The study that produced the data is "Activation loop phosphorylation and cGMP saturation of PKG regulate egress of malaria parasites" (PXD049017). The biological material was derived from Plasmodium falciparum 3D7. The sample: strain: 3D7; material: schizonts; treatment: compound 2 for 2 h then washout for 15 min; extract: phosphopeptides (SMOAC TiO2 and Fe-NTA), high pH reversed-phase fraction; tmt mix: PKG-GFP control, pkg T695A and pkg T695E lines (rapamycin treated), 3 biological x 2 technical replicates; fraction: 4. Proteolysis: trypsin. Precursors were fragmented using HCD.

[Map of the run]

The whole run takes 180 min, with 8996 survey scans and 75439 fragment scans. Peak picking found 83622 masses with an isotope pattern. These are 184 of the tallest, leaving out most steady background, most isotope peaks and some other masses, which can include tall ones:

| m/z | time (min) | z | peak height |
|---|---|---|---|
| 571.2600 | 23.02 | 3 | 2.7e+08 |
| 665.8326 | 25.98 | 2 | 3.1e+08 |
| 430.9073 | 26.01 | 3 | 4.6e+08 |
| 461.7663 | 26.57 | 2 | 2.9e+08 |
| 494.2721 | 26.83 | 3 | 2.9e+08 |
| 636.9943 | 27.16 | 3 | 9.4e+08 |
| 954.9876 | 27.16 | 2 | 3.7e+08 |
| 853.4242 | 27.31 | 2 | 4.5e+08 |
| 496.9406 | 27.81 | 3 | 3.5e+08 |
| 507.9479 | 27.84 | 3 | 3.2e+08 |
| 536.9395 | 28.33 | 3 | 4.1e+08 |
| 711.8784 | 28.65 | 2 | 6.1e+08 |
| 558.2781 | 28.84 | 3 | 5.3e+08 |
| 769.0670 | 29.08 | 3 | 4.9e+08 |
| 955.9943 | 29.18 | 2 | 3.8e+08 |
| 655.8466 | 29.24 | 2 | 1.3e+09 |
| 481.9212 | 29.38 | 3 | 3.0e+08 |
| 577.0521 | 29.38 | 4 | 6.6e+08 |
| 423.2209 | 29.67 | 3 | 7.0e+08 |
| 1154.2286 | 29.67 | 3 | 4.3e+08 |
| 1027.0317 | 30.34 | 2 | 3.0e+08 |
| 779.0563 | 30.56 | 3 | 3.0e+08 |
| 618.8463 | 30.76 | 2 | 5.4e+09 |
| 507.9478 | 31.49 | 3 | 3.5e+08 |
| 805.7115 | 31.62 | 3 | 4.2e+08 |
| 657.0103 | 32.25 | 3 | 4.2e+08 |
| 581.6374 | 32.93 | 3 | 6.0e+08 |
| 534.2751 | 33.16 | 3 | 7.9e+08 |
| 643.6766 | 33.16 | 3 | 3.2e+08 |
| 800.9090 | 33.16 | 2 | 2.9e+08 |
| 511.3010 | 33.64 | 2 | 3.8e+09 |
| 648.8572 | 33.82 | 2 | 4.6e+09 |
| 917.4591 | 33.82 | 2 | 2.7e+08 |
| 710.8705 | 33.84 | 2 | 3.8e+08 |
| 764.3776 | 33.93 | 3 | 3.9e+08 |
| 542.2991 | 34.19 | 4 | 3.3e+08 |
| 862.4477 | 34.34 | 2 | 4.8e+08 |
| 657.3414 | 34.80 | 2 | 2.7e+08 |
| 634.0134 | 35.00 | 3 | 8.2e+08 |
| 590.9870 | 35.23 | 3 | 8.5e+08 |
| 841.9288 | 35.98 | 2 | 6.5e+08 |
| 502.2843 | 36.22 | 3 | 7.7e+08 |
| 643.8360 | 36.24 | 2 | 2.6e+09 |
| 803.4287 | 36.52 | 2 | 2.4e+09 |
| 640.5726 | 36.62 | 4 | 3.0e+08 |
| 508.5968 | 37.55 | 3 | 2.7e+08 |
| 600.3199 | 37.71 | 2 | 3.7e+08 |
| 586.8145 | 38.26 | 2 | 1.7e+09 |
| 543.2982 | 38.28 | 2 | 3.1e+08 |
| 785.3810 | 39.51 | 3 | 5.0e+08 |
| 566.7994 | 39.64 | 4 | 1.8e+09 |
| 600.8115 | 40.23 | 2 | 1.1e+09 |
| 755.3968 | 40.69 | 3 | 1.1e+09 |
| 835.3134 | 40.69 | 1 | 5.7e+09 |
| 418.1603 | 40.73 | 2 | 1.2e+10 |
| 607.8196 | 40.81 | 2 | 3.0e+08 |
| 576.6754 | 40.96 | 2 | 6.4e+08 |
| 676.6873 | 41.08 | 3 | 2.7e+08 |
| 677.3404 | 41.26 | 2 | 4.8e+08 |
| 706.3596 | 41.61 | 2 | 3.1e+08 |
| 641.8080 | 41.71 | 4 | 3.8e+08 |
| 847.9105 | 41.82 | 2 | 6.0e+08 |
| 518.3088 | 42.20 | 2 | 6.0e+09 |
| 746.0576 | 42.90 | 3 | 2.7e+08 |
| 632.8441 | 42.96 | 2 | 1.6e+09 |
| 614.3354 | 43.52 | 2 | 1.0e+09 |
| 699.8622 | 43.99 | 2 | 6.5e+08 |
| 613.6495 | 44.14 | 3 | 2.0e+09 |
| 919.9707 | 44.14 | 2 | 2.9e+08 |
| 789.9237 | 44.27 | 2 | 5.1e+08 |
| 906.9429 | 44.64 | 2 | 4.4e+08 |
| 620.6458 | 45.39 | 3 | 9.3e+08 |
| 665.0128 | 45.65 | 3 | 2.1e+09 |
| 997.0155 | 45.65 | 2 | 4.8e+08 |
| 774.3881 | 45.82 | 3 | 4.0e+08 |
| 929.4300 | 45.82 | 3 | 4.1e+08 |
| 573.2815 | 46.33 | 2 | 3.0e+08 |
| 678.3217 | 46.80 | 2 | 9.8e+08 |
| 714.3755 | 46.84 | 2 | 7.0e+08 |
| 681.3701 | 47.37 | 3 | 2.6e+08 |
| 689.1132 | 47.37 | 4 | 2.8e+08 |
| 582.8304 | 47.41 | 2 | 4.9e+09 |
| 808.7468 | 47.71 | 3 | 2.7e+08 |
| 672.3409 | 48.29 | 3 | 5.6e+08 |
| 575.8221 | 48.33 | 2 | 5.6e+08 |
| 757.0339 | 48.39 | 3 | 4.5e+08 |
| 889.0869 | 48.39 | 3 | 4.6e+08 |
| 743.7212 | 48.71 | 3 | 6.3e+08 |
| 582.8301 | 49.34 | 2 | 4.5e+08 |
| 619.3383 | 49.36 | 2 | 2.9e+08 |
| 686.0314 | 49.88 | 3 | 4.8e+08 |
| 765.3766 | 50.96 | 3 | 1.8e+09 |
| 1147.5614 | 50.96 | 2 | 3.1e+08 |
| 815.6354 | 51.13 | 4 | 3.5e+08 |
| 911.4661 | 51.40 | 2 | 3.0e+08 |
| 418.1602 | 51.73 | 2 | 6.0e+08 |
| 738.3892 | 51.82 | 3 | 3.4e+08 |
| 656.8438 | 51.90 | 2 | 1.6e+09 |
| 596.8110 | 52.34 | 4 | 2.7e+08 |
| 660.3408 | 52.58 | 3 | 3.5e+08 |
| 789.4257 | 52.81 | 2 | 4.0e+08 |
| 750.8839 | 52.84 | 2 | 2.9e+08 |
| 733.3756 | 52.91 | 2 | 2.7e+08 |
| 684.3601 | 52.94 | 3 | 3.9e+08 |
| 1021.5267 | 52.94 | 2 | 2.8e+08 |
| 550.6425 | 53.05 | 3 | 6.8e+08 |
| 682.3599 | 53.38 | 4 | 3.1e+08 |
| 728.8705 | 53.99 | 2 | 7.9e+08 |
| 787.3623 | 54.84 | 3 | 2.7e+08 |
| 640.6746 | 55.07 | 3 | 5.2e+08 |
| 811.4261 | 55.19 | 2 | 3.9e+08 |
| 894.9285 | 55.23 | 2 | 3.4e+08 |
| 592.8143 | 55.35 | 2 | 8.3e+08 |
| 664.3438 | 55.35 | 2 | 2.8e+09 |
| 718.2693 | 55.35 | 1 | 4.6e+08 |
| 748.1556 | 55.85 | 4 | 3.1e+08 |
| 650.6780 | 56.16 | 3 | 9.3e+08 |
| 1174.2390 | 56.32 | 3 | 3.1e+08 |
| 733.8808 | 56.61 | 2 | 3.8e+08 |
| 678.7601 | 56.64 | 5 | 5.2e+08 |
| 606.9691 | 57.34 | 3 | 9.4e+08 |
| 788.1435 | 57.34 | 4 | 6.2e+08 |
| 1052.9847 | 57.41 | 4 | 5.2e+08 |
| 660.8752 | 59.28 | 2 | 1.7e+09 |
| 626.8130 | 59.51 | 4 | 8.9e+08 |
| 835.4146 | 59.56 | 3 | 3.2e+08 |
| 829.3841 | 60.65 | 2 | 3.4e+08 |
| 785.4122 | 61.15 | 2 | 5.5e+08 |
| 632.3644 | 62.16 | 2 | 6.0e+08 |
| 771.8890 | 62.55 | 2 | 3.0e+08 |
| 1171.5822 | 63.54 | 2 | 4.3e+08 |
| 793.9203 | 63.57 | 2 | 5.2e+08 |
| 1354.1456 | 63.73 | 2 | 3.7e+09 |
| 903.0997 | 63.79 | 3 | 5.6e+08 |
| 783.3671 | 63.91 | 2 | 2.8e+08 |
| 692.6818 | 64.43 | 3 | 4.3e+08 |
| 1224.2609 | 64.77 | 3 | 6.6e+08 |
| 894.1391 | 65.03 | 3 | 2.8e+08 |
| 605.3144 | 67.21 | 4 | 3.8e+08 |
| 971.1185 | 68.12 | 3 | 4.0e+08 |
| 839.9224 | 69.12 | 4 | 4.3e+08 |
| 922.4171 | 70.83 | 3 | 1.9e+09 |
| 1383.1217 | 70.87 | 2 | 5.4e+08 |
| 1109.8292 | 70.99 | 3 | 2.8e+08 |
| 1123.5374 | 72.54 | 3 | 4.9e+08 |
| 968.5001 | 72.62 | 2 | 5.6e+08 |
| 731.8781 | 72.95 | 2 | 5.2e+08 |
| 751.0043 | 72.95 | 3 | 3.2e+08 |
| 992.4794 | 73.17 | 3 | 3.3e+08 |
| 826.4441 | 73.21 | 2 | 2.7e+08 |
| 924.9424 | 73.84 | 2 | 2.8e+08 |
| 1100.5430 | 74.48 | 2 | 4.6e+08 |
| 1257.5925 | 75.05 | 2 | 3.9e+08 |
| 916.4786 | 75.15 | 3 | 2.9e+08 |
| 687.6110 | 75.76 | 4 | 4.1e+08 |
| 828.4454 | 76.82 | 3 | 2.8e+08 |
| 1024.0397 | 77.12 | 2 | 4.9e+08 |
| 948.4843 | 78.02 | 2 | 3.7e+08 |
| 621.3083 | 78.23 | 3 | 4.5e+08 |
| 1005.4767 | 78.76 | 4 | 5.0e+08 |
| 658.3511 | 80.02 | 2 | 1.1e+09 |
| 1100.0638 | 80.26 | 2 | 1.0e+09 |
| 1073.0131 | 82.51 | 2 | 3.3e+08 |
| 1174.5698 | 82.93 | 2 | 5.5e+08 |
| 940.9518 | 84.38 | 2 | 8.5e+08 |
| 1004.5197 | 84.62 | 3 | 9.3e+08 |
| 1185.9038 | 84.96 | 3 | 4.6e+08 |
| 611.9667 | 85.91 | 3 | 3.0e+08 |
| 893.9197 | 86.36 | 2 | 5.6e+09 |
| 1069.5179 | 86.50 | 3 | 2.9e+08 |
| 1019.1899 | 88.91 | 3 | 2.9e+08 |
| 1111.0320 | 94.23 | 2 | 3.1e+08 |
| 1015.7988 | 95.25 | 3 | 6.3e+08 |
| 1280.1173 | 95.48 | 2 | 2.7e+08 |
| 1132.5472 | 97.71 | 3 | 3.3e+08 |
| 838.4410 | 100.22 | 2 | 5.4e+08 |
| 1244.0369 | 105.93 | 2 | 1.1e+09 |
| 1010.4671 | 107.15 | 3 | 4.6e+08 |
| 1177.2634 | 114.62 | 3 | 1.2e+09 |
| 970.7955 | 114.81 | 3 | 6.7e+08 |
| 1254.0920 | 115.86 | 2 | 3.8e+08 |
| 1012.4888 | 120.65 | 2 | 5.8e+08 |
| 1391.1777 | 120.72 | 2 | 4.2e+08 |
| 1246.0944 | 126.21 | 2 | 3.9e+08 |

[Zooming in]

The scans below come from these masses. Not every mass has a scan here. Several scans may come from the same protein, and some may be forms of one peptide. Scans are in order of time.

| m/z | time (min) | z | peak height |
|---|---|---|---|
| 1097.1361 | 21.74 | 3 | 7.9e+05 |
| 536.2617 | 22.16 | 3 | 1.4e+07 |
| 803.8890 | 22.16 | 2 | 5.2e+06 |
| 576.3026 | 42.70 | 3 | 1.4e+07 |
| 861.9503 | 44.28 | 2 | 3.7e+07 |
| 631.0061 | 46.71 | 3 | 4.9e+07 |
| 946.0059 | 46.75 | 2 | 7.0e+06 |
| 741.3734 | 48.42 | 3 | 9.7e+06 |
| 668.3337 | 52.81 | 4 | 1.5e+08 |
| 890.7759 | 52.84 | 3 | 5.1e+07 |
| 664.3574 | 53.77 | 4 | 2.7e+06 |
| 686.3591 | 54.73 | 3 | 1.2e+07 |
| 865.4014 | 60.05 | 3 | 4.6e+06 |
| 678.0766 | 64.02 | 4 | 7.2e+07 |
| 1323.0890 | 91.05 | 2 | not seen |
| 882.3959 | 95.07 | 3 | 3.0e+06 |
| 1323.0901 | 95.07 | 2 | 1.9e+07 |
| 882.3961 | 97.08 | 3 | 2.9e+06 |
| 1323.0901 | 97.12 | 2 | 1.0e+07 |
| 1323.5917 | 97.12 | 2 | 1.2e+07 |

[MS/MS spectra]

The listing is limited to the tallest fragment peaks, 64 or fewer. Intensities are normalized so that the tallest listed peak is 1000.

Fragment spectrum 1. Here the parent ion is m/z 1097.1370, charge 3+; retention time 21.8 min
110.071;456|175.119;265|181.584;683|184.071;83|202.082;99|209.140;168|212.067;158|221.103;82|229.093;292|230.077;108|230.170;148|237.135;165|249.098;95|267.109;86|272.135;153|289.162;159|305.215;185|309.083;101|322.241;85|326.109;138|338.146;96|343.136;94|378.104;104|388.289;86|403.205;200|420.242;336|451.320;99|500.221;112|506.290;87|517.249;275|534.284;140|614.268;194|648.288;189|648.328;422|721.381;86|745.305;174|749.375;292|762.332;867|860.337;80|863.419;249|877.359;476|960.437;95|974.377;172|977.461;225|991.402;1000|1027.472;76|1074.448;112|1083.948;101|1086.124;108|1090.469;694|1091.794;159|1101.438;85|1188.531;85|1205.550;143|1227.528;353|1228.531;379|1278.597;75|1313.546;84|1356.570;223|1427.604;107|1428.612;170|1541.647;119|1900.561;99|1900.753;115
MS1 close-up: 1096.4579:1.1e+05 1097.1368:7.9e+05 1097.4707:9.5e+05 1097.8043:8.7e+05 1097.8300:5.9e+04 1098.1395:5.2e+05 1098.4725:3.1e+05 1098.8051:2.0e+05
Putative peptide: [TMTpro]-DNNTNNNNNNSNNNAEHVNDNMNNNR, probability 99%
Explained peaks: {"Imm-H": 110.071, "y1": 175.119, "internal-NS-H2O": 184.071, "internal-NS": 202.082, "internal-HV-CO": 209.140, "internal-NN": 229.093, "internal-ND": 230.077, "internal-HV": 237.135, "internal-EH-H2O": 249.098, "internal-EH": 267.109, "y2-NH3": 272.135, "y2": 289.162, "tag ion": 305.215, "internal-AEH": 338.146, "internal-NNN": 343.136, "y3": 403.205, "b1": 420.242, "y4-NH3": 500.221, "a2": 506.290, "y4": 517.249, "b2": 534.284, "y10++": 614.268, "y5": 648.288, "b3": 648.328, "a4": 721.381, "y6-NH3": 745.305, "b4": 749.375, "y6": 762.332, "y7-NH3": 860.337, "b5": 863.419, "y7": 877.359, "b6-NH3": 960.437, "y8-NH3": 974.377, "b6": 977.461, "y8": 991.402, "y9": 1090.469, "b8-NH3": 1188.531, "b8": 1205.550, "y10": 1227.528, "y10 isotope": 1228.531, "y11": 1356.570, "y12": 1427.604, "y12 isotope": 1428.612, "y13": 1541.647}

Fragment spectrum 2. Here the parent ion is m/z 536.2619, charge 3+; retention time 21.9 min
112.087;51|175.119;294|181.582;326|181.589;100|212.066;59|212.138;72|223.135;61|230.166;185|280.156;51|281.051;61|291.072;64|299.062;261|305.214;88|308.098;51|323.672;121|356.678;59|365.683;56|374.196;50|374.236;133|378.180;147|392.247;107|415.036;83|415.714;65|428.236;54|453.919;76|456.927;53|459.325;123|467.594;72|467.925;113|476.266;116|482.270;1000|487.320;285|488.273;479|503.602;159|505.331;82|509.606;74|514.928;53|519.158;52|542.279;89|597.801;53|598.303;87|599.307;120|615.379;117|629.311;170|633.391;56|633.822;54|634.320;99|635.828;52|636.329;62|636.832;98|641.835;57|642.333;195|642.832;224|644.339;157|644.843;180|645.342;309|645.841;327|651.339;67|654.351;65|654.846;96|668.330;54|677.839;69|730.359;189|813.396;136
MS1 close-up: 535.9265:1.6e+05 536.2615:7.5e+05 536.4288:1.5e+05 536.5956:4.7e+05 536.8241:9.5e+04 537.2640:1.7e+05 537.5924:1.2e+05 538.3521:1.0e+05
Putative peptide: [TMTpro]-S[Phospho]IQM[Oxidation]TSNNRR, probability 80% or [TMTpro]-SIQM[Oxidation]T[Phospho]SNNRR, probability 15%
The doubt is over which residue is modified.
Explained peaks (best match): {"Imm-R-NH3": 112.087, "y1": 175.119, "y3++": 223.135, "y4++": 280.156, "tag ion": 305.214, "y5++": 323.672, "y6-NH3++": 365.683, "y6++": 374.196, "y3-NH3": 428.236, "b2-H3PO4": 487.320, "precursor-H3PO4+++": 503.602, "precursor-CH4SO+++": 514.928, "y4-NH3": 542.279, "b3-H3PO4": 615.379, "y5-NH3": 629.311, "y6-NH3": 730.359}

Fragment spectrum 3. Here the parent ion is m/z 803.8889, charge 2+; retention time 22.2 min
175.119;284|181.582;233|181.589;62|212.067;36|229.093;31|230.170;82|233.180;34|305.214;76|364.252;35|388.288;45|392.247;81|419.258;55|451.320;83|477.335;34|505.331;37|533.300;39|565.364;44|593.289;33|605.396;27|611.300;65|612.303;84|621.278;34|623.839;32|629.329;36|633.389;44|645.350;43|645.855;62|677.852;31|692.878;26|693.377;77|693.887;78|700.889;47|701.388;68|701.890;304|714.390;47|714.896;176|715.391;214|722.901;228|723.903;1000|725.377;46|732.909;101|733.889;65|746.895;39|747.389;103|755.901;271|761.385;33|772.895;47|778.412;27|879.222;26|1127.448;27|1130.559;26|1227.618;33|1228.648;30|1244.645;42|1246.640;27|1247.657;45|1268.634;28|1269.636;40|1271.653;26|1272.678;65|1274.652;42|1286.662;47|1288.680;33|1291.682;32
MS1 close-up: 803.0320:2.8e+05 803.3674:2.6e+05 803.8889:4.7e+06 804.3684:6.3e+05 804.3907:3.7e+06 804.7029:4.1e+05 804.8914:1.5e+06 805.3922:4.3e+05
Putative peptide: [TMTpro]-SIQM[Oxidation]TS[Phospho]NNRR, probability 60% or [TMTpro]-SIQM[Oxidation]T[Phospho]SNNRR, probability 30%
The doubt is over which residue is modified.
Explained peaks (best match): {"y1": 175.119, "tag ion": 305.214, "a1": 364.252, "b1": 392.247, "a2": 477.335, "b2": 505.331, "a3": 605.396, "b3": 633.389}

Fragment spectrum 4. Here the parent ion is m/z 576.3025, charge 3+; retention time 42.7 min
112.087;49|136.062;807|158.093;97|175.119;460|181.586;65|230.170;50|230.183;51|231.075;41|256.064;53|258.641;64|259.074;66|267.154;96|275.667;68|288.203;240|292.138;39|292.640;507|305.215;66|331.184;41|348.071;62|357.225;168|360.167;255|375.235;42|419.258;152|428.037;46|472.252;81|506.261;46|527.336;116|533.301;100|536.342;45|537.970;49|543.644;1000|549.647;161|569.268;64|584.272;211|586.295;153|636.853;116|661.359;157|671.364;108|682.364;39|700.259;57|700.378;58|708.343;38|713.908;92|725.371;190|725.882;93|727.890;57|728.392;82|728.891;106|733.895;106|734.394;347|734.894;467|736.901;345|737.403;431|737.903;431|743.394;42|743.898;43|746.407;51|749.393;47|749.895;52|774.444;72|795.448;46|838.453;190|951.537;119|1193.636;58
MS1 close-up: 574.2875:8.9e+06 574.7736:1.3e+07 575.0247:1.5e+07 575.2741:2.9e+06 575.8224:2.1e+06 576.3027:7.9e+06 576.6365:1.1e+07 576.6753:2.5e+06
Putative peptide: [TMTpro]-NNQLIRNDS[Phospho]LR, probability 99%
Explained peaks: {"Imm-R-NH3": 112.087, "y1-NH3": 158.093, "y1": 175.119, "y2": 288.203, "tag ion": 305.215, "y3-H3PO4": 357.225, "b1": 419.258, "y4-H3PO4": 472.252, "b2": 533.301, "precursor-H3PO4+++": 543.644, "y5-H3PO4": 586.295, "b8++": 636.853, "b3": 661.359, "b9-H3PO4++": 671.364, "b4": 774.444}

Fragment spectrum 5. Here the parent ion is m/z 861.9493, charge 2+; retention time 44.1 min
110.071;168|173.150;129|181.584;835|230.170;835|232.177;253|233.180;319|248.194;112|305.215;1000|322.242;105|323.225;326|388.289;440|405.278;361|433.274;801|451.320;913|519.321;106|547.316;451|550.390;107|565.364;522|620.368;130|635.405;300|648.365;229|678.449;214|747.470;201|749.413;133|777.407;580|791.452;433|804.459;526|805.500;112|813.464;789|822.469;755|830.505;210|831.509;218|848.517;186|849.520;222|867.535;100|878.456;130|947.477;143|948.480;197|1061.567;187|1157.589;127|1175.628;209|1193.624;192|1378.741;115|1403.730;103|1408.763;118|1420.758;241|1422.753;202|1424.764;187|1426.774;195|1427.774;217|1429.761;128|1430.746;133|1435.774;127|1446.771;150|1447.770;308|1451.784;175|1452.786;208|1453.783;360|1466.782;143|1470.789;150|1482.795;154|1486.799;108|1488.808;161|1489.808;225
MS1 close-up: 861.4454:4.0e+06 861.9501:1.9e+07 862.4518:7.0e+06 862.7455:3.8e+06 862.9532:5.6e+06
Putative peptide: [TMTpro]-QNTETS[Phospho]LNK[TMTpro], probability 99%
Explained peaks: {"tag ion": 305.215, "a1": 405.278, "b1": 433.274, "y1": 451.320, "a2": 519.321, "b2": 547.316, "y2": 565.364, "a3": 620.368, "b3": 648.365, "y3": 678.449, "y4-H3PO4": 747.470, "a4": 749.413, "b4": 777.407, "y5-H3PO4": 848.517, "b5": 878.456, "b6-H3PO4": 947.477}

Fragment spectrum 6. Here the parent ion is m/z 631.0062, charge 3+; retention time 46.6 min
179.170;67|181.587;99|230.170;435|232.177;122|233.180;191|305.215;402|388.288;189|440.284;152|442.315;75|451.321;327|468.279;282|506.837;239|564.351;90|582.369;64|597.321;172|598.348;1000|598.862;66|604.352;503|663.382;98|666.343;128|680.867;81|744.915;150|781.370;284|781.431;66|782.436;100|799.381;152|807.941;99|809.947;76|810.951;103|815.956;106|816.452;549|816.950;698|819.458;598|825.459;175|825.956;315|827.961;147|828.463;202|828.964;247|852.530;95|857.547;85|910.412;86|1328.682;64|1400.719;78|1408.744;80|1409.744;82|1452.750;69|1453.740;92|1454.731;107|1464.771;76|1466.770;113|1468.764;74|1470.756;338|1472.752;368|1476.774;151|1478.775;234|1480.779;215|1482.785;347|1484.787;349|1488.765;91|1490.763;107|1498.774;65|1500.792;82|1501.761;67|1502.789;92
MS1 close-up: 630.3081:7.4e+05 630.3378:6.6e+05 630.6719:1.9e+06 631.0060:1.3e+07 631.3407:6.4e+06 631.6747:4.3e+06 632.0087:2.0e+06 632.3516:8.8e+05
Putative peptide: [TMTpro]-YES[Phospho]DEK[TMTpro]K[TMTpro], probability 99%
Explained peaks: {"tag ion": 305.215, "a1": 440.284, "y2++": 442.315, "y1": 451.321, "b1": 468.279, "y3++": 506.837, "y4++": 564.351, "b2": 597.321, "precursor-H3PO4+++": 598.348, "y5-H3PO4++": 598.862, "y6-H3PO4++": 663.382, "b3-H3PO4": 666.343, "b4-H3PO4": 781.370, "b5-H3PO4": 910.412}

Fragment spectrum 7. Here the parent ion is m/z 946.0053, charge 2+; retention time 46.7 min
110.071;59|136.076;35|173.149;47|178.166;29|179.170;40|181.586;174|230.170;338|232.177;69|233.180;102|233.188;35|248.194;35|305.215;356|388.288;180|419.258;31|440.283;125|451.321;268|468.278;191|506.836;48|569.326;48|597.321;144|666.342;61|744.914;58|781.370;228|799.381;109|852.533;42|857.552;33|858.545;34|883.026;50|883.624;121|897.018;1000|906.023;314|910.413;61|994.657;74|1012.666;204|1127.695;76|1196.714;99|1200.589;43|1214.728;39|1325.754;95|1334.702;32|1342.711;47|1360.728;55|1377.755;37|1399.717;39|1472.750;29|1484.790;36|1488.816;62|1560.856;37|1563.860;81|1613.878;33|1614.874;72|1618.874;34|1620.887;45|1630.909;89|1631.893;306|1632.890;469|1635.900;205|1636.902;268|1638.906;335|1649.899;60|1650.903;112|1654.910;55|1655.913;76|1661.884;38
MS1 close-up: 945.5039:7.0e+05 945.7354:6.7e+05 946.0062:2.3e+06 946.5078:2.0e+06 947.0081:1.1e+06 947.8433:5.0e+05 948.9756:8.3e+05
Same neutral mass as scan 6, at another charge and at about the same time. Shared peaks include that scan's b1, b2 and y1.
Putative peptide: [TMTpro]-YES[Phospho]DEK[TMTpro]K[TMTpro], probability 99%
Explained peaks: {"Imm-Y": 136.076, "tag ion": 305.215, "a1": 440.283, "y1": 451.321, "b1": 468.278, "a2": 569.326, "b2": 597.321, "b3-H3PO4": 666.342, "b4-H3PO4": 781.370, "y2": 883.624, "precursor-H3PO4++": 897.018, "b5-H3PO4": 910.413, "y3-H2O": 994.657, "y3": 1012.666, "y4": 1127.695, "y5-H3PO4": 1196.714, "y6-H3PO4": 1325.754, "b6-H3PO4": 1342.711}

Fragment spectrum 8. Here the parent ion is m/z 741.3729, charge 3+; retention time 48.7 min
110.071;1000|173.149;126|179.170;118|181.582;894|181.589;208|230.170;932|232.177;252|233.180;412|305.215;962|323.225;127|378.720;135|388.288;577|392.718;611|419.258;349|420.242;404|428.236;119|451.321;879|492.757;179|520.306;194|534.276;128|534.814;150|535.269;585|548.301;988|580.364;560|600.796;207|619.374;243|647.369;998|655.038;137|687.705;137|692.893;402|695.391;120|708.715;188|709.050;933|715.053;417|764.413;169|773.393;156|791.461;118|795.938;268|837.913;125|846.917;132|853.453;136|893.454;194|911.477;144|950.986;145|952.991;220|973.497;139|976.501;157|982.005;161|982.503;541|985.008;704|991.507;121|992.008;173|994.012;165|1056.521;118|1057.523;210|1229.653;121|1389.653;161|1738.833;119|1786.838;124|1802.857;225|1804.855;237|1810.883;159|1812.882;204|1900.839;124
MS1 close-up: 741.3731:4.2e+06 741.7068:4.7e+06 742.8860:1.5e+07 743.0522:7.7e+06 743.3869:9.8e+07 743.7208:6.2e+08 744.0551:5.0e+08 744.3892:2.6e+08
Putative peptide: [TMTpro]-DDTK[TMTpro]YES[Phospho]DEK[TMTpro], probability 95%
Explained peaks: {"tag ion": 305.215, "b1": 420.242, "y1": 451.321, "b4++": 534.814, "b2": 535.269, "y2": 580.364, "y3": 695.391, "precursor-H3PO4+++": 708.715, "y4-H3PO4": 764.413, "y5-H3PO4": 893.454, "y6-H3PO4": 1056.521}

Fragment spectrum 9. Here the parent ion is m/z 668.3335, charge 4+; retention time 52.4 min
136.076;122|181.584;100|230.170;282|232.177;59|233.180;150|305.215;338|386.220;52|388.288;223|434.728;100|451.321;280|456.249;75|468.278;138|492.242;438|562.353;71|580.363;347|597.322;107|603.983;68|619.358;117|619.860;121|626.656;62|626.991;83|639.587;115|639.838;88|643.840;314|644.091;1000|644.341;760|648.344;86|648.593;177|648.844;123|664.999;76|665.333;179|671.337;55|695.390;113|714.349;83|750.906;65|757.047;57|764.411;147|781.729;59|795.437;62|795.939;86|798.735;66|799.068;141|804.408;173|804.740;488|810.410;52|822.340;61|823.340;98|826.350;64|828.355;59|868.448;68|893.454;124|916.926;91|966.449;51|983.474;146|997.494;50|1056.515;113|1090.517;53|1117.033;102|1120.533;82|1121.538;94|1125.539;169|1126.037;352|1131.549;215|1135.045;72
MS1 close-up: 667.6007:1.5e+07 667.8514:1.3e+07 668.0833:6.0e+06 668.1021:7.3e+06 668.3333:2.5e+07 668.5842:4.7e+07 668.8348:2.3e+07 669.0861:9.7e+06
Relative to scan 8, the neutral mass is about 448.21 Da heavier. The peaks in common include scan 8's y1, y2 and y3. Shifted by that mass: scan 8's b1 to 868.448 (b4 here), b2 to 983.474 (b5 here).
Putative peptide: [TMTpro]-YERDDTK[TMTpro]YES[Phospho]DEK[TMTpro], probability 99%
Explained peaks: {"Imm-Y": 136.076, "tag ion": 305.215, "b4++": 434.728, "y1": 451.321, "b1": 468.278, "b5++": 492.242, "y2-H2O": 562.353, "y2": 580.363, "b2": 597.322, "precursor-H3PO4++++": 643.840, "y3": 695.390, "y4-H3PO4": 764.411, "y8-H3PO4++": 795.437, "y8-H3PO4++ isotope": 795.939, "b4": 868.448, "y5-H3PO4": 893.454, "b5-NH3": 966.449, "b5": 983.474, "y6-H3PO4": 1056.515}

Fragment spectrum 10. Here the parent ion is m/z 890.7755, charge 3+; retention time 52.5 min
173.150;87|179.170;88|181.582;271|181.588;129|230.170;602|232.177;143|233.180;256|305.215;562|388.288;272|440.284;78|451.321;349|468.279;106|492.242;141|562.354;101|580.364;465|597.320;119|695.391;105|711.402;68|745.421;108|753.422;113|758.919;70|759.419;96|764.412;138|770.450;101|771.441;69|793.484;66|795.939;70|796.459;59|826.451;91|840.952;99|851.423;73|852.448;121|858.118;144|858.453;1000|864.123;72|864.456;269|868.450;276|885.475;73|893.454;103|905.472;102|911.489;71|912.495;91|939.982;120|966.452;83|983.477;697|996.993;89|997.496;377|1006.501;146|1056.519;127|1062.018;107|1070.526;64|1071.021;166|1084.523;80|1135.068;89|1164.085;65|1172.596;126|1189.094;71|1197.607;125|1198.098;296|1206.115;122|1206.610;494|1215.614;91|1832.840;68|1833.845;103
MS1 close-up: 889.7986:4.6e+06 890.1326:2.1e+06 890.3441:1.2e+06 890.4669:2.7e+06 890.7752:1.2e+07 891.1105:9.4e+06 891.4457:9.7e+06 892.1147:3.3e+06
The same neutral mass as scan 9, in a different charge state and at about the same time. The peaks in common include scan 9's b1, b2, b4, b5, b5++, y1, y2 and y3.
Putative peptide: [TMTpro]-YERDDTK[TMTpro]YES[Phospho]DEK[TMTpro], probability 99%
Explained peaks: {"tag ion": 305.215, "a1": 440.284, "y1": 451.321, "b1": 468.279, "b5++": 492.242, "y2-H2O": 562.354, "y2": 580.364, "b2": 597.320, "y3": 695.391, "b3": 753.422, "b7++": 758.919, "b7++ isotope": 759.419, "y4-H3PO4": 764.412, "b4-NH3": 851.423, "precursor-H3PO4+++": 858.118, "b4": 868.450, "y5-H3PO4": 893.454, "b5-NH3": 966.452, "b5": 983.477, "b11-H3PO4++": 996.993, "y6-H3PO4": 1056.519, "b6": 1084.523}

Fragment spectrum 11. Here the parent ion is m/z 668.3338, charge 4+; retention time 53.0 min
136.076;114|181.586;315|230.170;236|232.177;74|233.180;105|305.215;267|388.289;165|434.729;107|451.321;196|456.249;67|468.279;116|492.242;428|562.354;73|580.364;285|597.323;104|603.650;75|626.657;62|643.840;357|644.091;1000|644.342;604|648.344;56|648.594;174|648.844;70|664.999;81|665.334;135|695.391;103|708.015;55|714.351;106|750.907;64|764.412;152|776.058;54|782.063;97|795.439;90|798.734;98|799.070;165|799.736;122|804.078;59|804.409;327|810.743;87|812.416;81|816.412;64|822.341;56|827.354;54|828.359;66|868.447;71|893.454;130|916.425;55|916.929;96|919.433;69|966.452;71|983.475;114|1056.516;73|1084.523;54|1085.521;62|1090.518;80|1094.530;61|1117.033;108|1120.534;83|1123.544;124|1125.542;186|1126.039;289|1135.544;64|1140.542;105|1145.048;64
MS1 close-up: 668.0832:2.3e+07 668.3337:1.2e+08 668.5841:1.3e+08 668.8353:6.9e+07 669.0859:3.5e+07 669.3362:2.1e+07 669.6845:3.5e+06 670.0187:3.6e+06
Same precursor as scan 9. Shared peaks include scan 9's b2, b4, b4++, b5, b5++, y1, y2 and y3.
Putative peptide: [TMTpro]-YERDDTK[TMTpro]YES[Phospho]DEK[TMTpro], probability 99%
Explained peaks: {"Imm-Y": 136.076, "tag ion": 305.215, "b4++": 434.729, "y1": 451.321, "b1": 468.279, "b5++": 492.242, "y2-H2O": 562.354, "y2": 580.364, "b2": 597.323, "b9+++": 603.650, "precursor-H3PO4++++": 643.840, "precursor-H3PO4++++ isotope": 644.091, "precursor-H3PO4++++ 2nd isotope": 644.342, "y3": 695.391, "y4-H3PO4": 764.412, "y8-H3PO4++": 795.439, "b4": 868.447, "y5-H3PO4": 893.454, "b5-NH3": 966.452, "b5": 983.475, "y6-H3PO4": 1056.516, "b6": 1084.523, "b6 isotope": 1085.521}

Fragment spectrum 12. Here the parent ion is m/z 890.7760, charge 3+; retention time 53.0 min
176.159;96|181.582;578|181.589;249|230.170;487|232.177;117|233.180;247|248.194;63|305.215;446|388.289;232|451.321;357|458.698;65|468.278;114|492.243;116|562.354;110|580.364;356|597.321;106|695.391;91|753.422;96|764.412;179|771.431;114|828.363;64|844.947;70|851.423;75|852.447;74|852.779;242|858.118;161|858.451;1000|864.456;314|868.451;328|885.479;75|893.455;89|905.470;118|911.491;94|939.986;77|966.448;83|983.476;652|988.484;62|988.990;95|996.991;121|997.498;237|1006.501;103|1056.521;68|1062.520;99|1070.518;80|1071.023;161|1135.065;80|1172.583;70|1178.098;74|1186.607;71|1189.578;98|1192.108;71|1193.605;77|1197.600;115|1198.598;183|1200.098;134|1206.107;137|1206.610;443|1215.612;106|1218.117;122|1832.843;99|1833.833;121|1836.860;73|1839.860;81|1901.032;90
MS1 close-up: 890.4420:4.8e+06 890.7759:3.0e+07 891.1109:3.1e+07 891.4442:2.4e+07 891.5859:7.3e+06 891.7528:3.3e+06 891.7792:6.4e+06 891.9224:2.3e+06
Same neutral mass as scan 11, at another charge and at about the same time. Shared peaks include that scan's b1, b2, b4, b5, b5++, y1, y2 and y3.
Putative peptide: [TMTpro]-YERDDTK[TMTpro]YES[Phospho]DEK[TMTpro], probability 99%
Explained peaks: {"tag ion": 305.215, "y1": 451.321, "b1": 468.278, "b5++": 492.243, "y2-H2O": 562.354, "y2": 580.364, "b2": 597.321, "y3": 695.391, "b3": 753.422, "y4-H3PO4": 764.412, "b4-NH3": 851.423, "precursor-H3PO4+++": 858.118, "b4": 868.451, "y5-H3PO4": 893.455, "b5-NH3": 966.448, "b5": 983.476, "b11-H3PO4++": 996.991, "b11-H3PO4++ isotope": 997.498, "y6-H3PO4": 1056.521}

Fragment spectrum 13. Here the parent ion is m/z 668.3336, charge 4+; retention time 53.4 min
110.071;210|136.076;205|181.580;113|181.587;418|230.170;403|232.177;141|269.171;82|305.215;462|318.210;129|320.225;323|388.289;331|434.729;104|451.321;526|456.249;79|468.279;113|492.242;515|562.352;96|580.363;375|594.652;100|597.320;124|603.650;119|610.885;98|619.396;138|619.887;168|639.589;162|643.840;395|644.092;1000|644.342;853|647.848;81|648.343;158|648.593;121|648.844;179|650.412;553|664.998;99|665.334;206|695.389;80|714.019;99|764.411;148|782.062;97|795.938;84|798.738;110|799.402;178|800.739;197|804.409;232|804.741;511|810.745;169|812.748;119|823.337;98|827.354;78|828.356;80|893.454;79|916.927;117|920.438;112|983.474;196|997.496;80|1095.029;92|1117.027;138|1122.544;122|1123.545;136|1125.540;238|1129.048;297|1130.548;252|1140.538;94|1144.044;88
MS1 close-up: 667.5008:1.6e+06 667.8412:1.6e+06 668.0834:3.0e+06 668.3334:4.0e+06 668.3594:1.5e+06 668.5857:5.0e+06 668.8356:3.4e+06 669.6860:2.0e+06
Same precursor as scan 9. The peaks in common include that scan's b1, b2, b4++, b5, b5++, y1, y2 and y3.
Putative peptide: [TMTpro]-YERDDTK[TMTpro]YES[Phospho]DEK[TMTpro], probability 90%
Explained peaks: {"Imm-Y": 136.076, "tag ion": 305.215, "b4++": 434.729, "y1": 451.321, "b1": 468.279, "b5++": 492.242, "y2-H2O": 562.352, "y2": 580.363, "b2": 597.320, "b9+++": 603.650, "precursor-H3PO4++++": 643.840, "precursor-H3PO4++++ isotope": 644.092, "precursor-H3PO4++++ 2nd isotope": 644.342, "y3": 695.389, "y4-H3PO4": 764.411, "y5-H3PO4": 893.454, "b5": 983.474}

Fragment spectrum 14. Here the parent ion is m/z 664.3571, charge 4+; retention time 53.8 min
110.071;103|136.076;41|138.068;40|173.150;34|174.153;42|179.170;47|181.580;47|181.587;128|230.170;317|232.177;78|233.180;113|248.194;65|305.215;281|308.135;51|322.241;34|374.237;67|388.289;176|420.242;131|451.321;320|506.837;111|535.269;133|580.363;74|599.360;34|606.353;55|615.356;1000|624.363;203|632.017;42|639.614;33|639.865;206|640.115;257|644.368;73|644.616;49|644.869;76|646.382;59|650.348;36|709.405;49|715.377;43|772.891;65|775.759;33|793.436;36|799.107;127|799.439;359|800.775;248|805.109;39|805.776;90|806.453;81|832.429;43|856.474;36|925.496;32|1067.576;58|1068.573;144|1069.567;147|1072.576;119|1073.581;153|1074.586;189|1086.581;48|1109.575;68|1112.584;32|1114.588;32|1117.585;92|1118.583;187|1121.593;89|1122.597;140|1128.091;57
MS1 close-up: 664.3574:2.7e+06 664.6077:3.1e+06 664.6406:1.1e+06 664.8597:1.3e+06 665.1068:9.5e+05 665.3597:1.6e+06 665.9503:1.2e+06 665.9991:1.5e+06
Against scan 8, the neutral mass is about 432.30 Da heavier. The peaks in common include that scan's b1, b2 and y1.
Putative peptide: [TMTpro]-DDTK[TMTpro]YES[Phospho]DEK[TMTpro]K[TMTpro], probability 80% or [TMTpro]-DDT[Phospho]K[TMTpro]YESDEK[TMTpro]K[TMTpro], probability 15%
The doubt is over which residue is modified.
Explained peaks (best match): {"Imm-Y": 136.076, "tag ion": 305.215, "b1": 420.242, "y1": 451.321, "y3++": 506.837, "b2": 535.269, "precursor-H3PO4++++": 639.865, "precursor-H3PO4++++ isotope": 640.115, "b7-H3PO4++": 715.377, "b8-H3PO4++": 772.891, "y10-NH3++": 1109.575}

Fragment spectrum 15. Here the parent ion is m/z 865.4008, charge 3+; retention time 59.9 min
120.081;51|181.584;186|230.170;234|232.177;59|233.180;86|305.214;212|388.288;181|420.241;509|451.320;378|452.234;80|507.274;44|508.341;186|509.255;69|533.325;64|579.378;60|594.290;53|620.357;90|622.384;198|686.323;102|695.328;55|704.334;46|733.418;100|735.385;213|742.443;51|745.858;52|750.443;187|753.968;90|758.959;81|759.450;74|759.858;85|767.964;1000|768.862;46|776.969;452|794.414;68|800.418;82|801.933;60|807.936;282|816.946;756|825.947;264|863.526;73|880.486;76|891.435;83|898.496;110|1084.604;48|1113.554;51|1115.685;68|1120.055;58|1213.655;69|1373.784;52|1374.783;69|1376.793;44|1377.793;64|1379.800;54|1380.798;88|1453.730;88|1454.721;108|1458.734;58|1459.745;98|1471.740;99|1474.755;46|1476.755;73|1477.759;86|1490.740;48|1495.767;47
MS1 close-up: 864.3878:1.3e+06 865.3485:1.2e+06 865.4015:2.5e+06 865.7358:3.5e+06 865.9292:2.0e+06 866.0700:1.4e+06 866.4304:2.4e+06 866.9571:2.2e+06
Putative peptide: [TMTpro]-DNRGSS[Phospho]NSTS[Phospho]NFIQNGK[TMTpro], probability 25% or [TMTpro]-DNRGSS[Phospho]NS[Phospho]TSNFIQNGK[TMTpro], probability 25% or [TMTpro]-DNRGS[Phospho]SNSTS[Phospho]NFIQNGK[TMTpro], probability 15% or [TMTpro]-DNRGSS[Phospho]NST[Phospho]SNFIQNGK[TMTpro], probability 15%
The doubt is over which residue is modified.
Explained peaks (best match): {"Imm-F": 120.081, "tag ion": 305.214, "b1": 420.241, "y1": 451.320, "b6-H3PO4++": 452.234, "y2": 508.341, "b7-H3PO4++": 509.255, "y3": 622.384, "y4-NH3": 733.418, "y4": 750.443, "y5": 863.526}

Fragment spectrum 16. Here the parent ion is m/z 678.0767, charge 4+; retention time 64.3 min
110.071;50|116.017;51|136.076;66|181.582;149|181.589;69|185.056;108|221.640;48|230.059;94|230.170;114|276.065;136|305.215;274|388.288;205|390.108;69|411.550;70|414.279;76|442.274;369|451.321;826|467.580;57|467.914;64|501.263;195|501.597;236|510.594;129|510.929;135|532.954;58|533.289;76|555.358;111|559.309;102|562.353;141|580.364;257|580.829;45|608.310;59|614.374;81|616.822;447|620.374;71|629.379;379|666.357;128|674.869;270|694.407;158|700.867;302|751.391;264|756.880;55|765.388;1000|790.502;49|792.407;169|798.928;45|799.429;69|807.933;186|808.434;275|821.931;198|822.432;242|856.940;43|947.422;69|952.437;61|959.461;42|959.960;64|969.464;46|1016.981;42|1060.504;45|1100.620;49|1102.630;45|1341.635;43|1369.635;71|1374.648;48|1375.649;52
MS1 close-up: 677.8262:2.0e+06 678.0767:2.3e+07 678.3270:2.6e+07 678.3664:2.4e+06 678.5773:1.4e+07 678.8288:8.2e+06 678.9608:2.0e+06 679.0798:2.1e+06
Putative peptide: [TMTpro]-HIYQRDDVS[Phospho]EIC[Carbamidomethyl]DNEK[TMTpro], probability 99%
Explained peaks: {"Imm-H": 110.071, "Imm-Y": 136.076, "b1++": 221.640, "internal-C[Carbamidomethyl]D": 276.065, "tag ion": 305.215, "internal-C[Carbamidomethyl]DN": 390.108, "b7+++": 411.550, "a1": 414.279, "b1": 442.274, "y1": 451.321, "b2": 555.358, "b6++": 559.309, "y2-H2O": 562.353, "y2": 580.364, "b7-NH3++": 608.310, "b7++": 616.822, "b8++": 666.357, "y3": 694.407, "b9-H3PO4++": 700.867, "b10-H3PO4++": 765.388, "y4-NH3": 792.407, "b11-H3PO4++": 821.931, "b11-H3PO4++ isotope": 822.432, "y5-NH3": 952.437, "b13-H3PO4++": 959.461, "b13-H3PO4++ isotope": 959.960, "y5": 969.464}

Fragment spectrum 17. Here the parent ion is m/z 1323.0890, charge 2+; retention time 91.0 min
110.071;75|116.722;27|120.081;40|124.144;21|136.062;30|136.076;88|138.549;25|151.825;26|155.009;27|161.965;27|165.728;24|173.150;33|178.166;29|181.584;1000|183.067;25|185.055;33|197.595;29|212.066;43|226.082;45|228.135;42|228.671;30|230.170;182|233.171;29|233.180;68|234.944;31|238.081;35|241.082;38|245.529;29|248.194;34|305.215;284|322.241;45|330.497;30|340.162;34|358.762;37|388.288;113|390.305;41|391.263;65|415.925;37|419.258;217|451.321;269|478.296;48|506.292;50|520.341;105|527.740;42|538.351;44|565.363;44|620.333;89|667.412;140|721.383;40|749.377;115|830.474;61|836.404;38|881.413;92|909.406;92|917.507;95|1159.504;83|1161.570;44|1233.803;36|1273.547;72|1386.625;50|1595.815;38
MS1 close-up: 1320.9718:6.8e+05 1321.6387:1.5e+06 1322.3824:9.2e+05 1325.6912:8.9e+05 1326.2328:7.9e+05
Putative peptide: [TMTpro]-NSNEC[Carbamidomethyl]YSGGIEDSYFS[Phospho]K[TMTpro], probability 98%
Explained peaks: {"Imm-F": 120.081, "Imm-Y": 136.076, "internal-GGI": 228.135, "tag ion": 305.215, "a1": 391.263, "b1": 419.258, "y1": 451.321, "a2": 478.296, "b2": 506.292, "y2-H3PO4": 520.341, "b3": 620.333, "y3-H3PO4": 667.412, "a4": 721.383, "b4": 749.377, "y4-H3PO4": 830.474, "a5": 881.413, "b5": 909.406, "y5-H3PO4": 917.507, "b7": 1159.504, "y7-H3PO4": 1161.570, "b9": 1273.547, "b10": 1386.625}

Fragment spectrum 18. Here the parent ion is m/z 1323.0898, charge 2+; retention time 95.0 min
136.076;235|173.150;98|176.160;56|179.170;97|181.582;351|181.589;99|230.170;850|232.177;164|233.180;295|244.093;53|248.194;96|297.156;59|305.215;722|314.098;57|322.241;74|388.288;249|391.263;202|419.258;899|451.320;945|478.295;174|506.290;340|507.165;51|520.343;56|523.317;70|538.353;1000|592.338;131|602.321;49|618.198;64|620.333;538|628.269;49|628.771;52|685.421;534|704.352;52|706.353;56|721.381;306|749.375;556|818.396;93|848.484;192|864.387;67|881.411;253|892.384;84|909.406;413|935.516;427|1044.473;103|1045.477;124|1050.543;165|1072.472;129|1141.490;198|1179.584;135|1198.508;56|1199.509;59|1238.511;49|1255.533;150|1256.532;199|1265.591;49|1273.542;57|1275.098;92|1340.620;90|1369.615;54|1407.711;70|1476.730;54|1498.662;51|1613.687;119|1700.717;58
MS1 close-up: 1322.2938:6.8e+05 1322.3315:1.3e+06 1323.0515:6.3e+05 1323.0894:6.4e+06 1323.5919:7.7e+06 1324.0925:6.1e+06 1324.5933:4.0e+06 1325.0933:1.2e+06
Same precursor as scan 17, but 4 min later. A modification may sit on another residue here, which would move the fragments between the two sites. The peaks in common include that scan's b1, b2, b3, b4, b5 and y1.
Putative peptide: [TMTpro]-NSNEC[Carbamidomethyl]YS[Phospho]GGIEDSYFSK[TMTpro], probability 99%
Explained peaks: {"Imm-Y": 136.076, "internal-NE": 244.093, "tag ion": 305.215, "a1": 391.263, "b1": 419.258, "y1": 451.320, "a2": 478.295, "b2": 506.290, "y2-H2O": 520.343, "y2": 538.353, "a3": 592.338, "b3-H2O": 602.321, "b3": 620.333, "y3": 685.421, "a4": 721.381, "b4": 749.375, "y4": 848.484, "a5": 881.411, "b5-NH3": 892.384, "b5": 909.406, "y5": 935.516, "a6": 1044.473, "a6 isotope": 1045.477, "y6": 1050.543, "b6": 1072.472, "b7-H3PO4": 1141.490, "y7": 1179.584, "b8-H3PO4": 1198.508, "b8-H3PO4 isotope": 1199.509, "b9-H3PO4": 1255.533, "b9-H3PO4 isotope": 1256.532}

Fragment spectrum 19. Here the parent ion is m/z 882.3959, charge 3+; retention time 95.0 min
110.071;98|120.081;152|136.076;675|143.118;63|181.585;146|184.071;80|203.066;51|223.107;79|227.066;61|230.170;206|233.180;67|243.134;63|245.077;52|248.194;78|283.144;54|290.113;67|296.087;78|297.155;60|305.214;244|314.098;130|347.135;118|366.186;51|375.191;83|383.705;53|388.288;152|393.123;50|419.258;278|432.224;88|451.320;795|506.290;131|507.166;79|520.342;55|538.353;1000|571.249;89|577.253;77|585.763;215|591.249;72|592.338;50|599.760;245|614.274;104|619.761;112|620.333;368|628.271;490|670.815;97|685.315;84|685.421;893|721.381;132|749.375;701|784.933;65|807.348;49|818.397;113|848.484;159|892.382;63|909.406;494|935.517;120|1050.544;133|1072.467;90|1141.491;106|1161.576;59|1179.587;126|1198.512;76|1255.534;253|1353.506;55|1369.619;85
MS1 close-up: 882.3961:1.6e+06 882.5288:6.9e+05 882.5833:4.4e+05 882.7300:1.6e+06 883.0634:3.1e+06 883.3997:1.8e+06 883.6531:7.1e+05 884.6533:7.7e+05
The same neutral mass as scan 18, in a different charge state and at about the same time. Shared peaks include that scan's b6, y1, y2, y3, y4, y5, y6 and y7.
Putative peptide: [TMTpro]-NSNEC[Carbamidomethyl]YS[Phospho]GGIEDSYFSK[TMTpro], probability 99%
Explained peaks: {"Imm-F": 120.081, "Imm-Y": 136.076, "internal-DS": 203.066, "internal-ED-H2O": 227.066, "internal-IE": 243.134, "internal-ED": 245.077, "tag ion": 305.214, "b1": 419.258, "y1": 451.320, "b2": 506.290, "y2-H2O": 520.342, "y2": 538.353, "a3": 592.338, "b3": 620.333, "y3": 685.421, "a4": 721.381, "b4": 749.375, "y4": 848.484, "b5-NH3": 892.382, "b5": 909.406, "y5": 935.517, "y6": 1050.544, "b6": 1072.467, "b7-H3PO4": 1141.491, "y7-H2O": 1161.576, "y7": 1179.587, "b8-H3PO4": 1198.512, "b9-H3PO4": 1255.534, "b9": 1353.506}

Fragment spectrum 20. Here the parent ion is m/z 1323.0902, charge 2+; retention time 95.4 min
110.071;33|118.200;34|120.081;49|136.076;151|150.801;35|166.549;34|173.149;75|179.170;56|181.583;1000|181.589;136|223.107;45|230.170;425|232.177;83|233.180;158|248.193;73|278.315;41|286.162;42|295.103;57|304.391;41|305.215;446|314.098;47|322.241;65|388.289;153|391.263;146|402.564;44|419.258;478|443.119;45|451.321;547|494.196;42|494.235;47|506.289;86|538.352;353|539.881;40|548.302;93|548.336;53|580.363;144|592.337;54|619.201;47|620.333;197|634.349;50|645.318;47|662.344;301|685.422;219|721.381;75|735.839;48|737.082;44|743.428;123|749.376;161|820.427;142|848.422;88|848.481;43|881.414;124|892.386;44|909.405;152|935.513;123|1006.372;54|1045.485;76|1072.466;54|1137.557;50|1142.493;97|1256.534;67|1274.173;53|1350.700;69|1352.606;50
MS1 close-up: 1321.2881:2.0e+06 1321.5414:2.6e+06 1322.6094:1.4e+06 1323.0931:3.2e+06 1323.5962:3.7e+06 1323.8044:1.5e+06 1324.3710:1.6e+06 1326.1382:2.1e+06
The same neutral mass as scan 19, in a different charge state and at about the same time. Shared peaks include scan 19's b4, b5, b6, y1, y2, y3, y4 and y5.
Putative peptide: [TMTpro]-NSNEC[Carbamidomethyl]YS[Phospho]GGIEDSYFSK[TMTpro], probability 95%
Explained peaks: {"Imm-F": 120.081, "Imm-Y": 136.076, "tag ion": 305.215, "a1": 391.263, "b1": 419.258, "y1": 451.321, "b2": 506.289, "y2": 538.352, "a3": 592.337, "b3": 620.333, "y3": 685.422, "a4": 721.381, "b4": 749.376, "y4": 848.481, "a5": 881.414, "b5-NH3": 892.386, "b5": 909.405, "y5": 935.513, "b6": 1072.466}

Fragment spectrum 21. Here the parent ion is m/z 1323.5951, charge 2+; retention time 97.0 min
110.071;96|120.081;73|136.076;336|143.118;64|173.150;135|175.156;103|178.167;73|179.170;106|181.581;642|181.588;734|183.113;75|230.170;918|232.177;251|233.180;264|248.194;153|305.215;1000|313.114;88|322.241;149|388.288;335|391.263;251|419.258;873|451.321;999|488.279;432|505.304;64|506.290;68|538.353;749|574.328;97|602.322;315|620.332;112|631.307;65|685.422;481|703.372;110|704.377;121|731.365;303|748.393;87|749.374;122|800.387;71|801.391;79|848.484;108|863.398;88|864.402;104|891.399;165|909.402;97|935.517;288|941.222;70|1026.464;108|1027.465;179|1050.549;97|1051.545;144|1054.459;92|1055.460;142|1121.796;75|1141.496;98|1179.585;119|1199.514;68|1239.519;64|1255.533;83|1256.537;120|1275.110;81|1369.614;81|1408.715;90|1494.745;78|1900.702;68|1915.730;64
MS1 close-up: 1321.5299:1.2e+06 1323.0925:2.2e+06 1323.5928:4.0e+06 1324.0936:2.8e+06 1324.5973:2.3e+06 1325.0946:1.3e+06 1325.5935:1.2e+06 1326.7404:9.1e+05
Putative peptide: [TMTpro]-NSNEC[Carbamidomethyl]YS[Phospho]GGIEDSYFSK[TMTpro] with an M+1 precursor, probability 95%
Explained peaks: {"Imm-F": 120.081, "Imm-Y": 136.076, "tag ion": 305.215, "a1": 391.263, "b1": 419.258, "y1": 451.321, "b2-H2O": 488.279, "b2": 506.290, "y2": 538.353, "b3-H2O": 602.322, "b3": 620.332, "y3": 685.422, "b4-H2O": 731.365, "b4": 749.374, "y4": 848.484, "b5-H2O": 891.399, "b5": 909.402, "y5": 935.517, "y6": 1050.549, "y6 isotope": 1051.545, "b6-H2O": 1054.459, "b6-H2O isotope": 1055.460, "b7-H3PO4": 1141.496, "y7": 1179.585, "b9-H3PO4": 1255.533, "b9-H3PO4 isotope": 1256.537}

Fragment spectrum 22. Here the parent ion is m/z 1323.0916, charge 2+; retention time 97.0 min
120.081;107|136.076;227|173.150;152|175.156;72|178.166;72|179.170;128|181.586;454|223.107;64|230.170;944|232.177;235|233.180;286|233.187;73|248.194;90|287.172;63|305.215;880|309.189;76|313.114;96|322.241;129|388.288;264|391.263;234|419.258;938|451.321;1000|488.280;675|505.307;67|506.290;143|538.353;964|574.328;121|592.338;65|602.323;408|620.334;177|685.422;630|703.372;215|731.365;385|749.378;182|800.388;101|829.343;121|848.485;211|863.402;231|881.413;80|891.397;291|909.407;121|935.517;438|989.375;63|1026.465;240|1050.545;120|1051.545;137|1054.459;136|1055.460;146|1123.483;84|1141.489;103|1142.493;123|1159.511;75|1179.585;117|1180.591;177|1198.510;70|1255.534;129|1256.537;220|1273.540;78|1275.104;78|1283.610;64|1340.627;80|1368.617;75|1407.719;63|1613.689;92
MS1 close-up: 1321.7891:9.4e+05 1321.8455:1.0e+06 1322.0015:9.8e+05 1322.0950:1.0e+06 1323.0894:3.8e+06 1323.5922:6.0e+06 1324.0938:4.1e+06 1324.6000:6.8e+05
Same neutral mass as scan 19, at another charge, but 2 min later. A modification may sit on another residue here, which would move the fragments between the two sites. Recurring here: scan 19's b1, y1, y2, y3, y4, y5, y6 and y7.
Putative peptide: [TMTpro]-NS[Phospho]NEC[Carbamidomethyl]YSGGIEDSYFSK[TMTpro], probability 95%
Explained peaks: {"Imm-F": 120.081, "Imm-Y": 136.076, "tag ion": 305.215, "a1": 391.263, "b1": 419.258, "y1": 451.321, "b2-H3PO4": 488.280, "y2": 538.353, "b3-H3PO4": 602.323, "y3": 685.422, "b4-H3PO4": 731.365, "b4": 829.343, "y4": 848.485, "b5-H3PO4": 891.397, "y5": 935.517, "b5": 989.375, "y6": 1050.545, "y6 isotope": 1051.545, "b6-H3PO4": 1054.459, "b6-H3PO4 isotope": 1055.460, "b7-H3PO4": 1141.489, "b7-H3PO4 isotope": 1142.493, "y7": 1179.585, "b8-H3PO4": 1198.510, "b9-H3PO4": 1255.534, "b10-H3PO4": 1368.617}

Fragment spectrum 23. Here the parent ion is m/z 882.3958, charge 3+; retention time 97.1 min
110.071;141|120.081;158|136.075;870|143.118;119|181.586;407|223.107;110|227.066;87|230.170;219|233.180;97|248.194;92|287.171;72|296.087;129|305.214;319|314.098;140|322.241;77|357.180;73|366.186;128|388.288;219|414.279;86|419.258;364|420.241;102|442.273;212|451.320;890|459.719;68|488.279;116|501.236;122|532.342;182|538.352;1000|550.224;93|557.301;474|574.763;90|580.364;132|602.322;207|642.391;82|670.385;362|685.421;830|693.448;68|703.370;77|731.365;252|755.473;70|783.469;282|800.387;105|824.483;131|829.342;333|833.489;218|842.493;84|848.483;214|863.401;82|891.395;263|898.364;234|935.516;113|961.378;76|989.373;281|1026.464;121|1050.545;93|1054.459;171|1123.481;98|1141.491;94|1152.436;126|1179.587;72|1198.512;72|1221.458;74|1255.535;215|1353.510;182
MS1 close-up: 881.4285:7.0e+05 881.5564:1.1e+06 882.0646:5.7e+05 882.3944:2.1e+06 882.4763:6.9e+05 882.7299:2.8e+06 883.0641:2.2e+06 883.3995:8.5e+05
Same neutral mass as scan 20, at another charge, but 2 min later. A modification may sit on another residue here, which would move the fragments between the two sites. Shared peaks include scan 20's b1, y1, y2, y3, y4 and y5.
Putative peptide: [TMTpro]-NS[Phospho]NEC[Carbamidomethyl]YSGGIEDSYFSK[TMTpro], probability 99%
Explained peaks: {"Imm-F": 120.081, "Imm-Y": 136.075, "tag ion": 305.214, "internal-GGIE": 357.180, "b1": 419.258, "y1": 451.320, "b2-H3PO4": 488.279, "y2": 538.352, "b3-H3PO4": 602.322, "y3": 685.421, "b4-H3PO4": 731.365, "b4": 829.342, "y4": 848.483, "b5-H3PO4": 891.395, "y5": 935.516, "a5": 961.378, "b5": 989.373, "y6": 1050.545, "b6-H3PO4": 1054.459, "b7-H3PO4": 1141.491, "b6": 1152.436, "y7": 1179.587, "b8-H3PO4": 1198.512, "b7-H2O": 1221.458, "b9-H3PO4": 1255.535, "b9": 1353.510}

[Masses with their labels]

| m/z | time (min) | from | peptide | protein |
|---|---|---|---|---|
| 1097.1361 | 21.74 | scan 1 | [TMTpro]-DNNTNNNNNNSNNNAEHVNDNMNNNR | Ubiquitin-like protein, putative (Q8I2T2) |
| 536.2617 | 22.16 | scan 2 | [TMTpro]-S[Phospho]IQM[Oxidation]TSNNRR (site uncertain) | Ubiquitin-like protein, putative (Q8I2T2) |
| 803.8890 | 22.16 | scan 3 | [TMTpro]-SIQM[Oxidation]TS[Phospho]NNRR (site uncertain) | Ubiquitin-like protein, putative (Q8I2T2) |
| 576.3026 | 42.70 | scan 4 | [TMTpro]-NNQLIRNDS[Phospho]LR | Ubiquitin-like protein, putative (Q8I2T2) |
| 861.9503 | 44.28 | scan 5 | [TMTpro]-QNTETS[Phospho]LNK[TMTpro] | Ubiquitin-like protein, putative (Q8I2T2) |
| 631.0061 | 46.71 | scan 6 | [TMTpro]-YES[Phospho]DEK[TMTpro]K[TMTpro] | Ubiquitin-like protein, putative (Q8I2T2) |
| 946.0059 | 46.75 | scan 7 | [TMTpro]-YES[Phospho]DEK[TMTpro]K[TMTpro] | Ubiquitin-like protein, putative (Q8I2T2) |
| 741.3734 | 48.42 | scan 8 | [TMTpro]-DDTK[TMTpro]YES[Phospho]DEK[TMTpro] | Ubiquitin-like protein, putative (Q8I2T2) |
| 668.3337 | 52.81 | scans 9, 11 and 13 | [TMTpro]-YERDDTK[TMTpro]YES[Phospho]DEK[TMTpro] | Ubiquitin-like protein, putative (Q8I2T2) |
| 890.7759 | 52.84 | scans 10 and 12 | [TMTpro]-YERDDTK[TMTpro]YES[Phospho]DEK[TMTpro] | Ubiquitin-like protein, putative (Q8I2T2) |
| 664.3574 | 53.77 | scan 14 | [TMTpro]-DDTK[TMTpro]YES[Phospho]DEK[TMTpro]K[TMTpro] (site uncertain) | Ubiquitin-like protein, putative (Q8I2T2) |
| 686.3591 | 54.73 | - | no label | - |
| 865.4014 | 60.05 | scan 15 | [TMTpro]-DNRGSS[Phospho]NSTS[Phospho]NFIQNGK[TMTpro] (only a guess) | Ubiquitin-like protein, putative (Q8I2T2), if the peptide is right |
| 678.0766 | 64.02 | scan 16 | [TMTpro]-HIYQRDDVS[Phospho]EIC[Carbamidomethyl]DNEK[TMTpro] | Ubiquitin-like protein, putative (Q8I2T2) |
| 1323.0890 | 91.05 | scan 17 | [TMTpro]-NSNEC[Carbamidomethyl]YSGGIEDSYFS[Phospho]K[TMTpro] | Ubiquitin-like protein, putative (Q8I2T2) |
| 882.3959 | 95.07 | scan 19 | [TMTpro]-NSNEC[Carbamidomethyl]YS[Phospho]GGIEDSYFSK[TMTpro] | Ubiquitin-like protein, putative (Q8I2T2) |
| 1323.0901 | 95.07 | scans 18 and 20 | [TMTpro]-NSNEC[Carbamidomethyl]YS[Phospho]GGIEDSYFSK[TMTpro] | Ubiquitin-like protein, putative (Q8I2T2) |
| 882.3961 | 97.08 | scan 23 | [TMTpro]-NS[Phospho]NEC[Carbamidomethyl]YSGGIEDSYFSK[TMTpro] | Ubiquitin-like protein, putative (Q8I2T2) |
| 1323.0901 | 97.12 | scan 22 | [TMTpro]-NS[Phospho]NEC[Carbamidomethyl]YSGGIEDSYFSK[TMTpro] | Ubiquitin-like protein, putative (Q8I2T2) |
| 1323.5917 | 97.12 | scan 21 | [TMTpro]-NSNEC[Carbamidomethyl]YS[Phospho]GGIEDSYFSK[TMTpro] with an M+1 precursor | Ubiquitin-like protein, putative (Q8I2T2) |

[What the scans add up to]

- Scans 1, 2, 3, 4, 5, 6, 7, 8, 9, 10, 11, 12, 13, 14, 16, 17, 18, 19, 20, 21, 22 and 23: 10 peptides of Ubiquitin-like protein, putative (PF3D7_0922100, Q8I2T2). These scans cover residues 82-107, 279-287, 365-378, 608-623, 709-725, 740-750 and 780-789 of its 1542 residues. Scan 15 may belong here too.